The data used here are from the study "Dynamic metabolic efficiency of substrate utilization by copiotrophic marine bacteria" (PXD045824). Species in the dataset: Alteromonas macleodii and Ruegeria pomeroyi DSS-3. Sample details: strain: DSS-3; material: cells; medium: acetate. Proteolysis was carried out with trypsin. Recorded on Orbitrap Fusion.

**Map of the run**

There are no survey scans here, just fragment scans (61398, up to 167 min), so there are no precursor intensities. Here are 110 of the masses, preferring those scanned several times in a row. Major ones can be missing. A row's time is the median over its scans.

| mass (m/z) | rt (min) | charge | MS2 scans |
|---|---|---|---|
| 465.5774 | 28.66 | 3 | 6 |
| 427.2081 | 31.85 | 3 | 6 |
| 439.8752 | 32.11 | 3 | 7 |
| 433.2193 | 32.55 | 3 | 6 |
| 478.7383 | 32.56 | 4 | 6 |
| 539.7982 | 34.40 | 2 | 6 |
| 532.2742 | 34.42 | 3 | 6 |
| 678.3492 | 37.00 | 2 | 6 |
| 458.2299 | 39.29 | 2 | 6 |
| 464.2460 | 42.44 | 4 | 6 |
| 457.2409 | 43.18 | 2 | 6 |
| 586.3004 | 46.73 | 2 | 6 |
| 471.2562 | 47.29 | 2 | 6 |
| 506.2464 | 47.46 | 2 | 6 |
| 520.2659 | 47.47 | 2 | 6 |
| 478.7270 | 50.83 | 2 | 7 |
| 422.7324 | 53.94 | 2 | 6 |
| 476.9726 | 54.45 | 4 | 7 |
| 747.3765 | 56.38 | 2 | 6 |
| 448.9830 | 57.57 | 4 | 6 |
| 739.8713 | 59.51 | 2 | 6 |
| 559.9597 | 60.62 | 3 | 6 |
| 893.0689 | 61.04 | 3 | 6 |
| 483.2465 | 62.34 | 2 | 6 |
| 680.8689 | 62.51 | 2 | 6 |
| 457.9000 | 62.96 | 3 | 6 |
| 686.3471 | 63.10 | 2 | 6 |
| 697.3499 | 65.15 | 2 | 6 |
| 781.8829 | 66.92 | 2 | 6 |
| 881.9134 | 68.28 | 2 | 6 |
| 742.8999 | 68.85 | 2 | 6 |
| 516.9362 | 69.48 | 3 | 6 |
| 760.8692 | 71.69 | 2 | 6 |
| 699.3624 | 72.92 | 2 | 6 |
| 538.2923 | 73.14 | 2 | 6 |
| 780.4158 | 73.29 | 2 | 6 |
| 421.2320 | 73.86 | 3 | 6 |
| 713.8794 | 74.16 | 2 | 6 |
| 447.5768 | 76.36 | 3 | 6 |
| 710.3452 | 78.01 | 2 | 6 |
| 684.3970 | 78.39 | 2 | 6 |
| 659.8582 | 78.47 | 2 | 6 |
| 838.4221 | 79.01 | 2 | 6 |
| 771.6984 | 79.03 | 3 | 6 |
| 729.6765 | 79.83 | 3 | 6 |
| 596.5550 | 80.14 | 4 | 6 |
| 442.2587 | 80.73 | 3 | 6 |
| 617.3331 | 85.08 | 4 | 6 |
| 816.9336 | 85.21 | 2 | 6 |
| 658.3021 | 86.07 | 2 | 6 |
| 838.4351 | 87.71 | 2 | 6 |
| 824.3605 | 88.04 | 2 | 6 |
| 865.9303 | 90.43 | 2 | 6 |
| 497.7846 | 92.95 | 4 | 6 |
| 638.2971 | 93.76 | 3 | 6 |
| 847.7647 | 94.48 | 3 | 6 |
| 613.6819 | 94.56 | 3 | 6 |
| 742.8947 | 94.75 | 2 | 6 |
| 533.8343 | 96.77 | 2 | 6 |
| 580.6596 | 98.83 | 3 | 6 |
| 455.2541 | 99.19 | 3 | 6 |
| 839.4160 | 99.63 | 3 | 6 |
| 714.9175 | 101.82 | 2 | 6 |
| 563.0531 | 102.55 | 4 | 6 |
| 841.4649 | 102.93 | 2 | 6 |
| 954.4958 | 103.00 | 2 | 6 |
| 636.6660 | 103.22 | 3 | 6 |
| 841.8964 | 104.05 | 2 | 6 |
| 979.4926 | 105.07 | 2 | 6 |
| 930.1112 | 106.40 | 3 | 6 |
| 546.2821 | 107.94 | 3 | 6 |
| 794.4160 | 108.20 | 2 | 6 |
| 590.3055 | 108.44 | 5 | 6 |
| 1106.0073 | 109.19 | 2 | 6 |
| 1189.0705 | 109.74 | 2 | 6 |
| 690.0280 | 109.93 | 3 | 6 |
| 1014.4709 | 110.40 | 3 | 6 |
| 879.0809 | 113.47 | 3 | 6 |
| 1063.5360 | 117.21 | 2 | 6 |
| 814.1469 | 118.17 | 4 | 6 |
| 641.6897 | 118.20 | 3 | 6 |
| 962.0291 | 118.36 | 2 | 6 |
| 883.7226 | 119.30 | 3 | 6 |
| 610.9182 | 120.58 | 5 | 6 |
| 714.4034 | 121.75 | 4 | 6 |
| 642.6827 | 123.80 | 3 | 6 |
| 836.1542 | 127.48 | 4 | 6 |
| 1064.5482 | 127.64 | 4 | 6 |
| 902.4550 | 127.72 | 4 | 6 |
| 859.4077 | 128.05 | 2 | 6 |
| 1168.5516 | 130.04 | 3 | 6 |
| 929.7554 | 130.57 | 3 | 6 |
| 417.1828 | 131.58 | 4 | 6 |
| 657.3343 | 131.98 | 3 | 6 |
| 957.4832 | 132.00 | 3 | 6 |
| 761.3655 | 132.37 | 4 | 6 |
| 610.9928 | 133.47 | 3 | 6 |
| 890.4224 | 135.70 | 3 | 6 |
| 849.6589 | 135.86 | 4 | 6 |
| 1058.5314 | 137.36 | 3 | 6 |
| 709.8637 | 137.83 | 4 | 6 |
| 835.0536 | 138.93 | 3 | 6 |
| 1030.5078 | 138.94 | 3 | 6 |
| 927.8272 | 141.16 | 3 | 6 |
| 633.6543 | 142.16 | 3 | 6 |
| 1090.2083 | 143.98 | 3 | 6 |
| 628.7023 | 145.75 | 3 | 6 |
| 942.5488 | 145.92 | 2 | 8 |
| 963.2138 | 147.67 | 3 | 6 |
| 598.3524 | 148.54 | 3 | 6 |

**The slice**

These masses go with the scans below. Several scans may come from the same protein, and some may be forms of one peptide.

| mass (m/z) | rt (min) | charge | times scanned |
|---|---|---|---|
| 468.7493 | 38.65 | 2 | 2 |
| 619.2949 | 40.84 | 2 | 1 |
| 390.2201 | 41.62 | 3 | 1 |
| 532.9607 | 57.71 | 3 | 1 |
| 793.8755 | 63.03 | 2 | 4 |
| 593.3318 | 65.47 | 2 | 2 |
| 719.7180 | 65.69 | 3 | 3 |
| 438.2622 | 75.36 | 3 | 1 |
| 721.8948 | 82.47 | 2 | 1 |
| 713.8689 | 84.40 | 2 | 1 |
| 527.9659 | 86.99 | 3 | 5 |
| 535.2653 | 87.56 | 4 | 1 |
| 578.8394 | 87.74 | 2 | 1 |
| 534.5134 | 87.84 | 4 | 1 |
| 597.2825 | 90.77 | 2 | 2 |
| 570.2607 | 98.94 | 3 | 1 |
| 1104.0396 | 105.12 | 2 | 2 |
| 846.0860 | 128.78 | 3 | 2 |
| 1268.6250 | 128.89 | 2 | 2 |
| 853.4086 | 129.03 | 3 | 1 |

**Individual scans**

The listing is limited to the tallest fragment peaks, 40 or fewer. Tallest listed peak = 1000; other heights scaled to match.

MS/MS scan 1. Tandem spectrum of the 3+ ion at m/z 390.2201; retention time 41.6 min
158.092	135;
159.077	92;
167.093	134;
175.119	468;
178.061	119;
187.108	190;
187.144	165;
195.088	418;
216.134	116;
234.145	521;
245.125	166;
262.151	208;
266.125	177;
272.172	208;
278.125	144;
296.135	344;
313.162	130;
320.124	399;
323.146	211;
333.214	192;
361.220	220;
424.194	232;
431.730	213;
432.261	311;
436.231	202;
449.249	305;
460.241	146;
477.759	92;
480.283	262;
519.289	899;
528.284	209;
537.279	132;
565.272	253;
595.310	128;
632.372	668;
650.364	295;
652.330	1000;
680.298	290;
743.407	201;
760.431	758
Labelled peaks: 519.289 = y(5) | 760.431 = y(7) | 632.372 = y(6) | 175.119 = y(1) | 195.088 = GH internal | 296.135 = TGH internal | 432.261 = y(4) | 449.249 = y(8)²⁺ | 650.364 = b(6) | 424.194 = TGHQ internal | 361.220 = y(3) | 323.146 = GHQ internal | 528.284 = y(10)²⁺ | 262.151 = y(2) | 436.231 = GHQI internal | 743.407 = y(7)-NH3 | 187.108 = VS internal | 266.125 = HQ internal | 245.125 = y(2)-NH3 | 187.144 = a(2) | 278.125 = TGH-H2O internal | 158.092 = y(1)-NH3 | 167.093 = GH-CO internal | 537.279 = b(5) | 159.077 = TG internal | 477.759 = y(9)²⁺
Top hit: LTGHQISAVSR
P(correct): 99%
Likely co-fragmented peptide: GAGDFVSK/2 at m/z 390.70, with 234.145 = y(2) | 333.214 = y(3) | 480.283 = y(4) | 595.310 = y(5) | 652.330 = y(6)

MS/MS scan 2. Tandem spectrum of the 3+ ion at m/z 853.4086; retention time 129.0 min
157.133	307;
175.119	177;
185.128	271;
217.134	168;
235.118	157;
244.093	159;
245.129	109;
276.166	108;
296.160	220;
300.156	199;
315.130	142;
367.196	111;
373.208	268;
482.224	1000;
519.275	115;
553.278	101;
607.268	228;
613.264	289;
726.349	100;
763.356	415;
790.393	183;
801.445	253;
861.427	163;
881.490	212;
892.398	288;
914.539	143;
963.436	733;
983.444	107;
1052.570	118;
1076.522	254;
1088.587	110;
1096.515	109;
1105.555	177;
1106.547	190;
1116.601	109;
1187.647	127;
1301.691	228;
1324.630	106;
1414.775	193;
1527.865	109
Labelled peaks: 157.133 = a(2) | 185.128 = b(2) | 300.156 = ADL internal | 790.393 = y(8) | 1105.555 = y(11) | 861.427 = y(9) | 519.275 = y(5) | 367.196 = y(7)²⁺ | 1096.515 = b(10) | 983.444 = b(9) | 1324.630 = b(12) | 553.278 = y(11)²⁺
Top hit: ALAQDADLYLLDEPFAGVDAATEK and a sodium ion in place of a proton (+21.982 Da), position not fixed by the fragments
P(correct): 40%
Not ruled out: anything else (60%)

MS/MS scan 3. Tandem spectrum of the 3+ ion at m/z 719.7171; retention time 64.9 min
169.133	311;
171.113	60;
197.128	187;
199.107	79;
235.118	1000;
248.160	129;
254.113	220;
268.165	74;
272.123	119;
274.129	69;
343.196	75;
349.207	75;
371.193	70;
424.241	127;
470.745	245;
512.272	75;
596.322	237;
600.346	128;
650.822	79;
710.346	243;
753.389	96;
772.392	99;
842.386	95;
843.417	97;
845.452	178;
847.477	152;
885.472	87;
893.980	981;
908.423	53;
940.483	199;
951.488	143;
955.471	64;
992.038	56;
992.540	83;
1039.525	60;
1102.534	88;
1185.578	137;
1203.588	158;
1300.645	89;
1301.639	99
Labelled peaks: 893.980 = y(18)²⁺ | 470.745 = y(9)²⁺ | 254.113 = b(3)-H2O | 940.483 = y(9) | 845.452 = y(17)²⁺ | 600.346 = y(5) | 272.123 = b(3) | 772.392 = y(7) | 885.472 = y(18)-NH3²⁺ | 343.196 = a(4) | 371.193 = b(4)
Top hit: SSPVPPSRPAGLAPAGDQVTPR
P(correct): 90%
Likely co-fragmented peptide: HPTFLSNEYTTK/2 at m/z 719.35, with 235.118 = b(2) | 248.160 = y(2) | 349.207 = y(3) | 512.272 = y(4) | 596.322 = b(5) | 842.386 = y(7) | 955.471 = y(8) | 1102.534 = y(9) | 1203.588 = y(10) | 1300.645 = y(11)

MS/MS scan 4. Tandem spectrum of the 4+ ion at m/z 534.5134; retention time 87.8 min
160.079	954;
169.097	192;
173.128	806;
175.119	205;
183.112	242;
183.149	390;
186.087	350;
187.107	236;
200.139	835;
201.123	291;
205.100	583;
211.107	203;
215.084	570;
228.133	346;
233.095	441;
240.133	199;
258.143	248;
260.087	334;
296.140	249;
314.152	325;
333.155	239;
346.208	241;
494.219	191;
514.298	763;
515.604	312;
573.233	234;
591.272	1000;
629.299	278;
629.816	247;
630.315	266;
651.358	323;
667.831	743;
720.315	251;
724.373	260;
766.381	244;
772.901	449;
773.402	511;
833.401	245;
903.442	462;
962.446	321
Labelled peaks: 173.128 = TV-CO internal | 514.298 = y(5) | 667.831 = y(12)²⁺ | 205.100 = a(2) | 215.084 = b(2)-H2O | 773.402 = y(14)²⁺ 13C | 903.442 = y(8) | 772.901 = y(14)²⁺ | 233.095 = b(2) | 186.087 = GQ internal | 260.087 = SGD internal | 314.152 = b(3)-H2O | 651.358 = y(6) | 515.604 = y(14)³⁺ | 201.123 = TV internal | 630.315 = y(11)-H2O²⁺ | 724.373 = y(13)²⁺ | 258.143 = y(2)-NH3 | 766.381 = y(7) | 183.112 = TV-H2O internal | 346.208 = y(3) | 333.155 = GQF internal | 187.107 = VS internal | 573.233 = b(6)-H2O | 240.133 = PAA internal | 169.097 = PA internal
Top hit: MTVSGDPLGQFVHDHPAAQK
P(correct): 90%

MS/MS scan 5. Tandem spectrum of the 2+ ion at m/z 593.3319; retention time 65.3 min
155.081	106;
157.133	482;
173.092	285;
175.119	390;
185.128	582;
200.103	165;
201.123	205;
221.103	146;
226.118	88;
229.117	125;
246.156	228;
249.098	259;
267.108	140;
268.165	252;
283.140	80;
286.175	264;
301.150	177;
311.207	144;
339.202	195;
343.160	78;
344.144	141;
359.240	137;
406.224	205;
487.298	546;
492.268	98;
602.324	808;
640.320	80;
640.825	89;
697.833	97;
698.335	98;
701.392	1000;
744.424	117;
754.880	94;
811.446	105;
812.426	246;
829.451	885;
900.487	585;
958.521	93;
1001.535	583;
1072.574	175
Labelled peaks: 701.392 = y(6) | 829.451 = y(7) | 602.324 = y(5) | 900.487 = y(8) | 1001.535 = y(9) | 185.128 = b(2) | 487.298 = y(4) | 157.133 = a(2) | 175.119 = y(1) | 173.092 = AT internal | 286.175 = b(3) | 268.165 = b(3)-H2O | 812.426 = y(7)-NH3 | 246.156 = y(2) | 406.224 = y(7)-H2O²⁺ | 339.202 = b(4)-H2O | 301.150 = TAQ internal | 1072.574 = y(10) | 200.103 = AQ internal | 359.240 = y(3) | 155.081 = AT-H2O internal | 811.446 = y(7)-H2O | 492.268 = y(9)-H2O²⁺ | 283.140 = TAQ-H2O internal | 343.160 = QVD internal
Top hit: LATAQVDQLAR
P(correct): 99%

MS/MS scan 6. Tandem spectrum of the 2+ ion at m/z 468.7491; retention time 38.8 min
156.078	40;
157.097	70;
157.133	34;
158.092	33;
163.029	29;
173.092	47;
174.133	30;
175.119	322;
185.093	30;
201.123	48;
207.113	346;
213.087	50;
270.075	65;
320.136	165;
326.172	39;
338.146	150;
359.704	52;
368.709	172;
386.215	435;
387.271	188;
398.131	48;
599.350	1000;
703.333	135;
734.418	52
Labelled peaks: 599.350 = y(5) | 175.119 = y(1) | 387.271 = y(3) | 368.709 = y(6)²⁺ | 320.136 = b(3)-H2O | 338.146 = b(3) | 359.704 = y(6)-H2O²⁺ | 213.087 = PD internal | 173.092 = a(2) | 326.172 = PDL internal | 158.092 = y(1)-NH3 | 185.093 = PD-CO internal
Top hit: AEHPDLVR
P(correct): 99%

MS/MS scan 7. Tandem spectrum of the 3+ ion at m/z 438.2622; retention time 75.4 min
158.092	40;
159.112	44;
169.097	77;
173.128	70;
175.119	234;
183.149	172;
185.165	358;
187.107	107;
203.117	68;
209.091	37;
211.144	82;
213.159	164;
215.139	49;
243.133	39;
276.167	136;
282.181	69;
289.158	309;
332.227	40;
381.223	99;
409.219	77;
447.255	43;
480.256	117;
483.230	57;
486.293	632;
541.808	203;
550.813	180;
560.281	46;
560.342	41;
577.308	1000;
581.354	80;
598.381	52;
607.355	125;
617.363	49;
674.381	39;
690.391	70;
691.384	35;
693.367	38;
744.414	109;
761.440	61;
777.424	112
Labelled peaks: 486.293 = y(8)²⁺ | 185.165 = a(2) | 175.119 = y(1) | 541.808 = y(9)-H2O²⁺ | 550.813 = y(9)²⁺ | 183.149 = PI-CO internal | 213.159 = b(2) | 607.355 = y(10)²⁺ | 744.414 = y(6)-NH3 | 381.223 = y(6)²⁺ | 211.144 = PI internal | 581.354 = y(5)-NH3 | 761.440 = y(6) | 598.381 = y(5) | 215.139 = LE-CO internal | 158.092 = y(1)-NH3 | 243.133 = LE internal
Top hit: VLEPIYGPIRR
P(correct): 99%
Likely co-fragmented peptide: VSIPASFR/2 at m/z 438.75, with 187.107 = b(2) | 409.219 = y(3) | 480.256 = y(4) | 577.308 = y(5) | 690.391 = y(6) | 777.424 = y(7)

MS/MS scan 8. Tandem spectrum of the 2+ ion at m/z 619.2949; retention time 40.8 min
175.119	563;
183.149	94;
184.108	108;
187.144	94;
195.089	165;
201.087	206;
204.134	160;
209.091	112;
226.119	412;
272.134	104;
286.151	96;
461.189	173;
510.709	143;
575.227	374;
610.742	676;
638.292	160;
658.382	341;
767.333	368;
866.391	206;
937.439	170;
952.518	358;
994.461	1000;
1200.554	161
Labelled peaks: 994.461 = y(9) | 175.119 = y(1) | 226.119 = b(2)-H2O | 767.333 = y(6) | 937.439 = y(8) | 638.292 = y(5) | 272.134 = y(2)-H2O
Top hit: DKGAVENYADR
P(correct): 99%

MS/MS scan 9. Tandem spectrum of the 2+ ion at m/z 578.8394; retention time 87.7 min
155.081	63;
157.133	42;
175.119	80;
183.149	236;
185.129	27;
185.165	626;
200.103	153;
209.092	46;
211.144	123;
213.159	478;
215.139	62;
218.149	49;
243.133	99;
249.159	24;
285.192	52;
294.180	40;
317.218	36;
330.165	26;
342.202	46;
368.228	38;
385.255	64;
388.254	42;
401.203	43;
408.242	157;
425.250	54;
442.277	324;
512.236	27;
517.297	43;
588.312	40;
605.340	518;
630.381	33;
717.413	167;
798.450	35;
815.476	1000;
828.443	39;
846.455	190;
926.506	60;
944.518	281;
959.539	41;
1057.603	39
Relative to scan 7, the neutral mass is about 156.10 Da lighter. Recurring here: that scan's b(2) and y(1). Moved by the same mass, divided by the ion's charge: scan 7's y(5) to 442.277 (y(4) here), y(6) to 605.340 (y(5) here), y(8)²⁺ to 408.242 (y(7)²⁺ here).
Labelled peaks: 815.476 = y(7) | 185.165 = a(2) | 605.340 = y(5) | 213.159 = b(2) | 442.277 = y(4) | 944.518 = y(8) | 183.149 = PI-CO internal | 408.242 = y(7)²⁺ | 211.144 = PI internal | 243.133 = LE internal | 175.119 = y(1) | 385.255 = y(3) | 155.081 = GP internal | 215.139 = LE-CO internal | 926.506 = y(8)-H2O | 425.250 = y(4)-NH3 | 342.202 = b(3) | 588.312 = y(5)-NH3 | 1057.603 = y(9) | 368.228 = y(3)-NH3 | 798.450 = y(7)-NH3
Top hit: VLEPIYGPIR
P(correct): 99%
Likely co-fragmented peptide: AGALESIEAVAK/2 at m/z 579.82, with 200.103 = b(3) | 218.149 = y(2) | 317.218 = y(3) | 388.254 = y(4) | 517.297 = y(5) | 630.381 = y(6) | 717.413 = y(7) | 846.455 = y(8) | 959.539 = y(9)

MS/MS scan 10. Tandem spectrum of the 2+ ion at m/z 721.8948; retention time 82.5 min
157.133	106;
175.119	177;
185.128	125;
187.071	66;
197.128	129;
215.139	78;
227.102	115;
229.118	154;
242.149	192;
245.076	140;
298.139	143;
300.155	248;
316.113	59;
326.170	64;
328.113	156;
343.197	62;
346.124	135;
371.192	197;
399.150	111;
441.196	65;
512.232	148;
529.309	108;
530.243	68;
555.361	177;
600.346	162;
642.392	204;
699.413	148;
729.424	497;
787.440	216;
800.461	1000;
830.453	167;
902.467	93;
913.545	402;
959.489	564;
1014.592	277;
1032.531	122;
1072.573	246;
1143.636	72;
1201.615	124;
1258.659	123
Labelled peaks: 800.461 = y(8) | 729.424 = y(7) | 913.545 = y(9) | 1014.592 = y(10) | 300.155 = b(3) | 642.392 = y(6) | 555.361 = y(5) | 175.119 = y(1) | 328.113 = DET-H2O internal | 512.232 = b(5)-H2O | 245.076 = DE internal | 346.124 = DET internal | 197.128 = TI-H2O internal | 185.128 = b(2) | 1258.659 = y(12) | 157.133 = a(2) | 215.139 = TI internal | 1143.636 = y(11) | 530.243 = b(5) | 316.113 = ADE internal
Top hit: LADETIASSPLAVR
P(correct): 99%
Likely co-fragmented peptide: DAPEAMMVAPVTGR/2 at m/z 722.85, with 187.071 = b(2) | 529.309 = y(5) | 600.346 = y(6) | 699.413 = y(7) | 830.453 = y(8) | 1032.531 = y(10)

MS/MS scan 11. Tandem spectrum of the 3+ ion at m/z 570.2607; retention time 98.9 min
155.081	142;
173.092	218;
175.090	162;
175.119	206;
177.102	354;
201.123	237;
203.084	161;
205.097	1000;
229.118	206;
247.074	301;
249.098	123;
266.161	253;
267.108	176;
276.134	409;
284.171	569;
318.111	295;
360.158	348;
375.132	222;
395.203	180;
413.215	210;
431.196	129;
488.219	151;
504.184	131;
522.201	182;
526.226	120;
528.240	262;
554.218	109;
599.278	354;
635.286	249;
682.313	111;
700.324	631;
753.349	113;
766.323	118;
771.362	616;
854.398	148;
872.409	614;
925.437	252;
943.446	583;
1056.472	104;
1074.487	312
Labelled peaks: 205.097 = b(2) | 700.324 = y(6) | 771.362 = y(7) | 872.409 = y(8) | 943.446 = y(9) | 284.171 = y(2) | 276.134 = b(3) | 599.278 = y(5) | 177.102 = a(2) | 360.158 = MDL internal | 1074.487 = y(10) | 247.074 = MD internal | 318.111 = AMD internal | 528.240 = y(4) | 266.161 = y(2)-H2O | 925.437 = y(9)-H2O | 635.286 = b(6) | 201.123 = DL-CO internal | 375.132 = GAMD internal | 173.092 = AT internal | 413.215 = y(3) | 229.118 = DL internal | 522.201 = b(5) | 395.203 = y(3)-H2O | 267.108 = EH internal | 175.090 = AM-CO internal | 203.084 = AM internal | 854.398 = y(8)-H2O | 155.081 = AT-H2O internal | 431.196 = AMDL internal | 249.098 = EH-H2O internal | 766.323 = b(7) | 753.349 = y(7)-H2O | 682.313 = y(6)-H2O | 1056.472 = y(10)-H2O
Top hit: FGAMDLMATATADEHK
P(correct): 99%

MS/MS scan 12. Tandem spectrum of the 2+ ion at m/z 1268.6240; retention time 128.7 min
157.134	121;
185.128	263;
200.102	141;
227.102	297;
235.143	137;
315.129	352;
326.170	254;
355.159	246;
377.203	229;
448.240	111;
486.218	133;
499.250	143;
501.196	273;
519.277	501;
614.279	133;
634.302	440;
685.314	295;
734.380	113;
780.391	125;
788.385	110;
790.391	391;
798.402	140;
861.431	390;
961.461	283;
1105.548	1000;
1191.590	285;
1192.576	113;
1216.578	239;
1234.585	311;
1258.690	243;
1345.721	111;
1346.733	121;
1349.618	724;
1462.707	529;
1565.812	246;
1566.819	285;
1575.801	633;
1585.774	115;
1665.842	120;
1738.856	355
Labelled peaks: 1105.548 = y(11) | 1349.618 = y(13) | 1575.801 = y(15) | 1462.707 = y(14) | 519.277 = y(5) | 634.302 = y(6) | 790.391 = y(8) | 861.431 = y(9) | 1738.856 = y(16) | 315.129 = AQD internal | 1234.585 = y(12) | 227.102 = EP internal | 685.314 = b(7) | 961.461 = b(9) | 185.128 = b(2) | 1216.578 = y(12)-H2O | 377.203 = y(3) | 499.250 = b(5) | 200.102 = AQ internal | 798.402 = b(8) | 780.391 = b(8)-H2O | 157.134 = a(2) | 448.240 = y(4)
Top hit: ALAQDADLYLLDEPFAGVDAATEK
P(correct): 99%

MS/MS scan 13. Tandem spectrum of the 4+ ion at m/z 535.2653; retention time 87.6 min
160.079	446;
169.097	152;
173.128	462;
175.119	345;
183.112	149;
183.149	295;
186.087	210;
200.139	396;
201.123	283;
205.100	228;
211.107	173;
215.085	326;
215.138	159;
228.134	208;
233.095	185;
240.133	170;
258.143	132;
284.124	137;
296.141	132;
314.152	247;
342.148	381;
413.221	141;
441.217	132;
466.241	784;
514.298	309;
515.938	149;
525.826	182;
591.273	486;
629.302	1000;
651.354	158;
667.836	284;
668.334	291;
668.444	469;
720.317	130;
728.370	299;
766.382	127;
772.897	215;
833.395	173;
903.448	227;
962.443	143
Labelled peaks: 215.085 = b(2)-H2O | 514.298 = y(5) | 668.334 = y(12)²⁺ 13C | 667.836 = y(12)²⁺ | 314.152 = b(3)-H2O | 205.100 = a(2) | 903.448 = y(8) | 772.897 = y(14)²⁺ | 233.095 = b(2) | 240.133 = PAA internal | 651.354 = y(6) | 258.143 = y(2)-NH3 | 766.382 = y(7)
Top hit: MTVSGDPLGQFVHDHPAAQK isolated at M+3
P(correct): 90%

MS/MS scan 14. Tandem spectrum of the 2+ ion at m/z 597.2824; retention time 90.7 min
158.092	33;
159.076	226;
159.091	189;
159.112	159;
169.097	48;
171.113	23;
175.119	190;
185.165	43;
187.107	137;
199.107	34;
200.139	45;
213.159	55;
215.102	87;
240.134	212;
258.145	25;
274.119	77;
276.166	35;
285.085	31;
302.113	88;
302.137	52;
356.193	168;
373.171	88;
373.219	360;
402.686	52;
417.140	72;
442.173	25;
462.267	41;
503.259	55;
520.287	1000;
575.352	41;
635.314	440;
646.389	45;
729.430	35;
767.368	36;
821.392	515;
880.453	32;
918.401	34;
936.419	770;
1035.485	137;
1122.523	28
Labelled peaks: 520.287 = y(4) | 936.419 = y(7) | 821.392 = y(6) | 635.314 = y(5) | 373.219 = y(3) | 159.076 = b(2) | 240.134 = b(3)-H2O | 175.119 = y(1) | 159.091 = imm. W | 356.193 = y(3)-NH3 | 159.112 = SV-CO internal | 187.107 = SV internal | 1035.485 = y(8) | 302.113 = DW internal | 373.171 = b(4) | 215.102 = VD internal | 274.119 = DW-CO internal | 417.140 = DWD internal | 503.259 = y(4)-NH3 | 402.686 = y(6)-NH3²⁺ | 169.097 = SV-H2O internal | 276.166 = y(2) | 918.401 = b(8) | 199.107 = PT internal | 158.092 = y(1)-NH3 | 1122.523 = y(9) | 258.145 = b(3) | 171.113 = PT-CO internal
Top hit: ASVDWDFPTR
P(correct): 99%

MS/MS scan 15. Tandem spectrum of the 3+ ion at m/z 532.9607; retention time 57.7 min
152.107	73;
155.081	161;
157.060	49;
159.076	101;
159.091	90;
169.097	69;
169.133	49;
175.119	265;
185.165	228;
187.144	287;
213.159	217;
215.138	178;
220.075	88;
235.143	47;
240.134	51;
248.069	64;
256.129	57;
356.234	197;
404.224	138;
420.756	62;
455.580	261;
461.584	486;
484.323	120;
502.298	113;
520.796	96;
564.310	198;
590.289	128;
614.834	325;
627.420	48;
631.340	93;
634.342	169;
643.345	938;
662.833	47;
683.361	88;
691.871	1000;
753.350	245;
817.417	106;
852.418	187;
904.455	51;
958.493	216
Labelled peaks: 691.871 = y(13)²⁺ | 643.345 = y(12)²⁺ | 461.584 = y(13)³⁺ | 614.834 = y(11)²⁺ | 187.144 = a(2) | 175.119 = y(1) | 185.165 = VI-CO internal | 213.159 = VI internal | 564.310 = y(10)²⁺ | 356.234 = y(6)²⁺ | 215.138 = b(2) | 634.342 = y(12)-H2O²⁺ | 155.081 = PG internal | 484.323 = y(4) | 159.076 = GT internal | 520.796 = y(9)²⁺ | 683.361 = y(13)-NH3²⁺ | 420.756 = y(7)²⁺ | 256.129 = TPG internal
Top hit: LTPGTSAEEARPVIR
P(correct): 99%
Likely co-fragmented peptide: C(cam)SWEGGQLK/2 at m/z 532.74, with 248.069 = b(2) | 502.298 = y(5) | 631.340 = y(6) | 817.417 = y(7) | 904.455 = y(8)

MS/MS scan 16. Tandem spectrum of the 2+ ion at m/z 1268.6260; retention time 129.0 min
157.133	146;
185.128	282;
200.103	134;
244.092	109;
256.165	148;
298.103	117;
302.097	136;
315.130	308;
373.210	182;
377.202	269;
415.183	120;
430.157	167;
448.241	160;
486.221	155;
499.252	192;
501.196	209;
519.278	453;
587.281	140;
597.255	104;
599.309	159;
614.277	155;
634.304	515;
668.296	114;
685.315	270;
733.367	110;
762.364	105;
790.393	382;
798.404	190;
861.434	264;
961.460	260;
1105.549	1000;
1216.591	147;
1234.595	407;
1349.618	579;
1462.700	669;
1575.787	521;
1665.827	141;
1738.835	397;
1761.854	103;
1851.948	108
The same precursor as scan 12 and at about the same time. Recurring here: scan 12's y(8), y(9), y(11), y(12), y(13), y(14), y(15) and y(16).
Labelled peaks: 1105.549 = y(11) | 1462.700 = y(14) | 1349.618 = y(13) | 1575.787 = y(15) | 634.304 = y(6) | 519.278 = y(5) | 1234.595 = y(12) | 1738.835 = y(16) | 790.393 = y(8) | 315.130 = AQD internal | 185.128 = b(2) | 685.315 = b(7) | 377.202 = y(3) | 861.434 = y(9) | 961.460 = b(9) | 499.252 = b(5) | 798.404 = b(8) | 430.157 = QDAD internal | 448.241 = y(4) | 256.165 = b(3) | 1216.591 = y(12)-H2O | 157.133 = a(2) | 587.281 = PFAGVD internal | 302.097 = DAD internal | 200.103 = AQ internal | 415.183 = DADL internal | 668.296 = b(7)-NH3 | 733.367 = y(7) | 244.092 = QD internal | 1851.948 = y(17)
Top hit: ALAQDADLYLLDEPFAGVDAATEK
P(correct): 98%

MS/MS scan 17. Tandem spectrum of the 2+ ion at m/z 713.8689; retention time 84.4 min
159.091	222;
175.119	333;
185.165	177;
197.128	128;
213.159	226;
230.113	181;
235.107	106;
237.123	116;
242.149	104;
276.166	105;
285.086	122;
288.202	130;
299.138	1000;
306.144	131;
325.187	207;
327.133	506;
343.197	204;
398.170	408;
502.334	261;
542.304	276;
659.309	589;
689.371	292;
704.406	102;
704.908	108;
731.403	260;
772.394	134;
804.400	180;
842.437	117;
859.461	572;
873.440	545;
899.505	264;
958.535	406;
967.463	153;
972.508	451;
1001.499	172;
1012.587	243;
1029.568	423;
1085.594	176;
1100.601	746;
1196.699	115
Labelled peaks: 299.138 = a(2) | 1100.601 = y(10) | 859.461 = y(7) | 327.133 = b(2) | 1029.568 = y(9) | 398.170 = b(3) | 958.535 = y(8) | 175.119 = y(1) | 502.334 = y(4) | 731.403 = y(6) | 306.144 = YAA internal | 842.437 = y(7)-NH3 | 235.107 = YA internal | 276.166 = y(2) | 242.149 = AAV internal
Top hit: YYAAVQNDLLTR
P(correct): 99%
Likely co-fragmented peptide: LTQIVTLPGESNR/2 at m/z 714.40, with 343.197 = b(3) | 659.309 = y(6) | 772.394 = y(7) | 873.440 = y(8) | 972.508 = y(9) | 1085.594 = y(10)

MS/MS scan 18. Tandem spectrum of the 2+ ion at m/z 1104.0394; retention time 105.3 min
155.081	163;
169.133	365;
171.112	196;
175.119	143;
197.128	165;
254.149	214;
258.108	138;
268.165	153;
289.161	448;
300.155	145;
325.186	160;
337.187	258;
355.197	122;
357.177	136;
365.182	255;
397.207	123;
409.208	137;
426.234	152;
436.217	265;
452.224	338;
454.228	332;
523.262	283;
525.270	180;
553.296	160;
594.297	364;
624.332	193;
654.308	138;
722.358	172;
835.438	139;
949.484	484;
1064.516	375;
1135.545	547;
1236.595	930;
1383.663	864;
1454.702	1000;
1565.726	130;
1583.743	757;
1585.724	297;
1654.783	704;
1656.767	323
Labelled peaks: 1454.702 = y(14) | 1236.595 = y(12) | 1383.663 = y(13) | 1583.743 = y(15) | 1654.783 = y(16) | 1135.545 = y(11) | 949.484 = y(9) | 289.161 = y(3) | 1064.516 = y(10) | 169.133 = PV-CO internal | 594.297 = y(6) | 452.224 = y(4) | 454.228 = b(5) | 523.262 = y(5) | 436.217 = b(5)-H2O | 254.149 = GPV internal | 171.112 = b(2) | 624.332 = b(7) | 722.358 = y(7) | 197.128 = PV internal | 155.081 = GP internal | 325.186 = GPVA internal | 553.296 = b(6) | 268.165 = PVA internal | 426.234 = a(5) | 300.155 = b(3) | 175.119 = y(1) | 835.438 = y(8) | 258.108 = AEG internal | 357.177 = b(4) | 1565.726 = y(15)-H2O | 397.207 = PVAE internal
Top hit: VAEGPVAEAFTADNLQAAYGGR
P(correct): 99%

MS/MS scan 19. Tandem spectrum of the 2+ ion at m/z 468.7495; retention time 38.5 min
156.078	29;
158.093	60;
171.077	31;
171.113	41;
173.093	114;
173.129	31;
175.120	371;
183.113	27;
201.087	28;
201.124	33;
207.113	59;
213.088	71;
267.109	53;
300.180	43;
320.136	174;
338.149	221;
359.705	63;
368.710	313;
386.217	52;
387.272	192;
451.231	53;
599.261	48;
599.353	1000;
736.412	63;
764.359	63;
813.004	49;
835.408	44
The same precursor as scan 6 and at about the same time. Recurring here: scan 6's b(3), y(1), y(3), y(5) and y(6)²⁺.
Labelled peaks: 599.353 = y(5) | 175.120 = y(1) | 368.710 = y(6)²⁺ | 338.149 = b(3) | 387.272 = y(3) | 320.136 = b(3)-H2O | 173.093 = a(2) | 213.088 = PD internal | 736.412 = y(6) | 359.705 = y(6)-H2O²⁺ | 158.093 = y(1)-NH3 | 267.109 = EH internal | 300.180 = y(5)²⁺ | 201.087 = b(2)
Top hit: AEHPDLVR
P(correct): 99%

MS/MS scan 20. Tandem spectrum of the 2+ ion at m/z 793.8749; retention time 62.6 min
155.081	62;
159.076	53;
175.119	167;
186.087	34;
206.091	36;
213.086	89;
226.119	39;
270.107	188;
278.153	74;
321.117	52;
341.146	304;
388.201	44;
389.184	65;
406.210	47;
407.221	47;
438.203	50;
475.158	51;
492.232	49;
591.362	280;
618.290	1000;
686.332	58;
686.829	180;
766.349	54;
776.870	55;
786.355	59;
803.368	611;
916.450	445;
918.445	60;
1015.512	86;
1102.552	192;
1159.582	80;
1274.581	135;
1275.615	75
Labelled peaks: no assignments
Top hit: unassigned

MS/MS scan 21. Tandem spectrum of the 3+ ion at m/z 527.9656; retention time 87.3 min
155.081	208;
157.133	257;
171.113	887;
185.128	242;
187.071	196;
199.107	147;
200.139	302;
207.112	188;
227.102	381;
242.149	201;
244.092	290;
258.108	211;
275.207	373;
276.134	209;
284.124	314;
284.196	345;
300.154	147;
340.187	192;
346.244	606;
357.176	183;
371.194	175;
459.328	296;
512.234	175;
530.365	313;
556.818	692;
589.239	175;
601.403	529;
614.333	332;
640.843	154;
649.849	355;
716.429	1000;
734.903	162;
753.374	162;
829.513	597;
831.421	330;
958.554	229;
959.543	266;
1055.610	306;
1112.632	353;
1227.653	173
Labelled peaks: no assignments
Top hit: unidentified

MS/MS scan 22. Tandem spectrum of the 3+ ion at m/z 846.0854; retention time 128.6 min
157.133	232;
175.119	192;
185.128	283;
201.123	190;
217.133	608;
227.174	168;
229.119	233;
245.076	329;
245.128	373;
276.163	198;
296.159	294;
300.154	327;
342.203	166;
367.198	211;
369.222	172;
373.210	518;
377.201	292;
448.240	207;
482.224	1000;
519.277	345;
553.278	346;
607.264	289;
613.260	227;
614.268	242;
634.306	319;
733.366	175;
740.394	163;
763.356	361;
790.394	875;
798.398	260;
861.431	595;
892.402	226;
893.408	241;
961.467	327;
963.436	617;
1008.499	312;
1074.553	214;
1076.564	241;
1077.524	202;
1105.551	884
Same neutral mass as scan 12, in a different charge state and at about the same time. The peaks in common include scan 12's b(9), y(3), y(4), y(5), y(6), y(8), y(9) and y(11).
Labelled peaks: 482.224 = b(5)-NH3 | 1105.551 = y(11) | 790.394 = y(8) | 217.133 = PF-CO internal | 861.431 = y(9) | 245.128 = PF internal | 553.278 = y(11)²⁺ | 519.277 = y(5) | 245.076 = DE internal | 300.154 = ADL internal | 961.467 = b(9) | 634.306 = y(6) | 1008.499 = y(10) | 377.201 = y(3) | 185.128 = b(2) | 798.398 = b(8) | 229.119 = DL internal | 157.133 = a(2) | 1074.553 = b(10) | 367.198 = b(4)-NH3 | 448.240 = y(4) | 201.123 = DL-CO internal | 733.366 = y(7) | 227.174 = LL internal | 342.203 = LLD internal
Top hit: ALAQDADLYLLDEPFAGVDAATEK
P(correct): 99%

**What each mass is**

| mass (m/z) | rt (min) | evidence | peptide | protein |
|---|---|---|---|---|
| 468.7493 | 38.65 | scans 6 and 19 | AEHPDLVR | Lipoprotein, putative (Q5LP63) |
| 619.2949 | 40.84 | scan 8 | DKGAVENYADR | Lipoprotein, putative (Q5LP63) |
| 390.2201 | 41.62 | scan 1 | LTGHQISAVSR | Lipoprotein, putative (Q5LP63) |
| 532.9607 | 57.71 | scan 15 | LTPGTSAEEARPVIR | Lipoprotein, putative (Q5LP63) |
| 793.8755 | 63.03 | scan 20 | unassigned | - |
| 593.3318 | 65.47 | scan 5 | LATAQVDQLAR | sitB |
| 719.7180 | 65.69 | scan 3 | SSPVPPSRPAGLAPAGDQVTPR | Lipoprotein, putative (Q5LP63) |
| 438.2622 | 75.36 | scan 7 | VLEPIYGPIRR | YGGT family protein (Q5LWS8) |
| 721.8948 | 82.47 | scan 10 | LADETIASSPLAVR | sitB |
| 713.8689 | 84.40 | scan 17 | YYAAVQNDLLTR | Lipoprotein, putative (Q5LP63) |
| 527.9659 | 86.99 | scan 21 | unassigned | - |
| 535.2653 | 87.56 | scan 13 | MTVSGDPLGQFVHDHPAAQK isolated at M+3 | mutM |
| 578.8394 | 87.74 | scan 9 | VLEPIYGPIR | YGGT family protein (Q5LWS8) |
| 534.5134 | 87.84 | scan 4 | MTVSGDPLGQFVHDHPAAQK | mutM |
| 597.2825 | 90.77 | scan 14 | ASVDWDFPTR | sitB |
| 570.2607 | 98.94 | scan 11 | FGAMDLMATATADEHK | mutM |
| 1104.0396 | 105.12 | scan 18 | VAEGPVAEAFTADNLQAAYGGR | sitB |
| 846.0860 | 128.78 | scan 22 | ALAQDADLYLLDEPFAGVDAATEK | sitB |
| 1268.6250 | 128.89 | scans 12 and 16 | ALAQDADLYLLDEPFAGVDAATEK | sitB |
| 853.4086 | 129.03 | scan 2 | ALAQDADLYLLDEPFAGVDAATEK with a sodium ion in place of a proton (+21.982 Da) (unlocalised) (only a guess) | sitB, if the peptide is right |

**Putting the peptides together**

- Scans 1, 3, 6, 8, 15, 17 and 19: 6 peptides of Lipoprotein, putative (SPO2987, Q5LP63). These scans cover residues 30-51, 61-72, 145-155, 159-169, 237-244 and 295-309 of its 320 residues.
- Scans 4, 11 and 13: 2 peptides of Formamidopyrimidine-DNA glycosylase (mutM, Q5LWT9). These scans cover residues 80-99 and 121-136 of its 283 residues.
- Scans 5, 10, 12, 14, 16, 18 and 22: 5 peptides of Manganese ABC transporter, ATP-binding protein (sitB, Q5LN47). These scans cover residues 12-25, 99-108, 168-191 and 232-264 of its 267 residues. Scan 2 may belong here too.
- Scans 7 and 9: 2 peptides of YGGT family protein (SPO0122, Q5LWS8). These scans cover residues 51-61 of its 95 residues.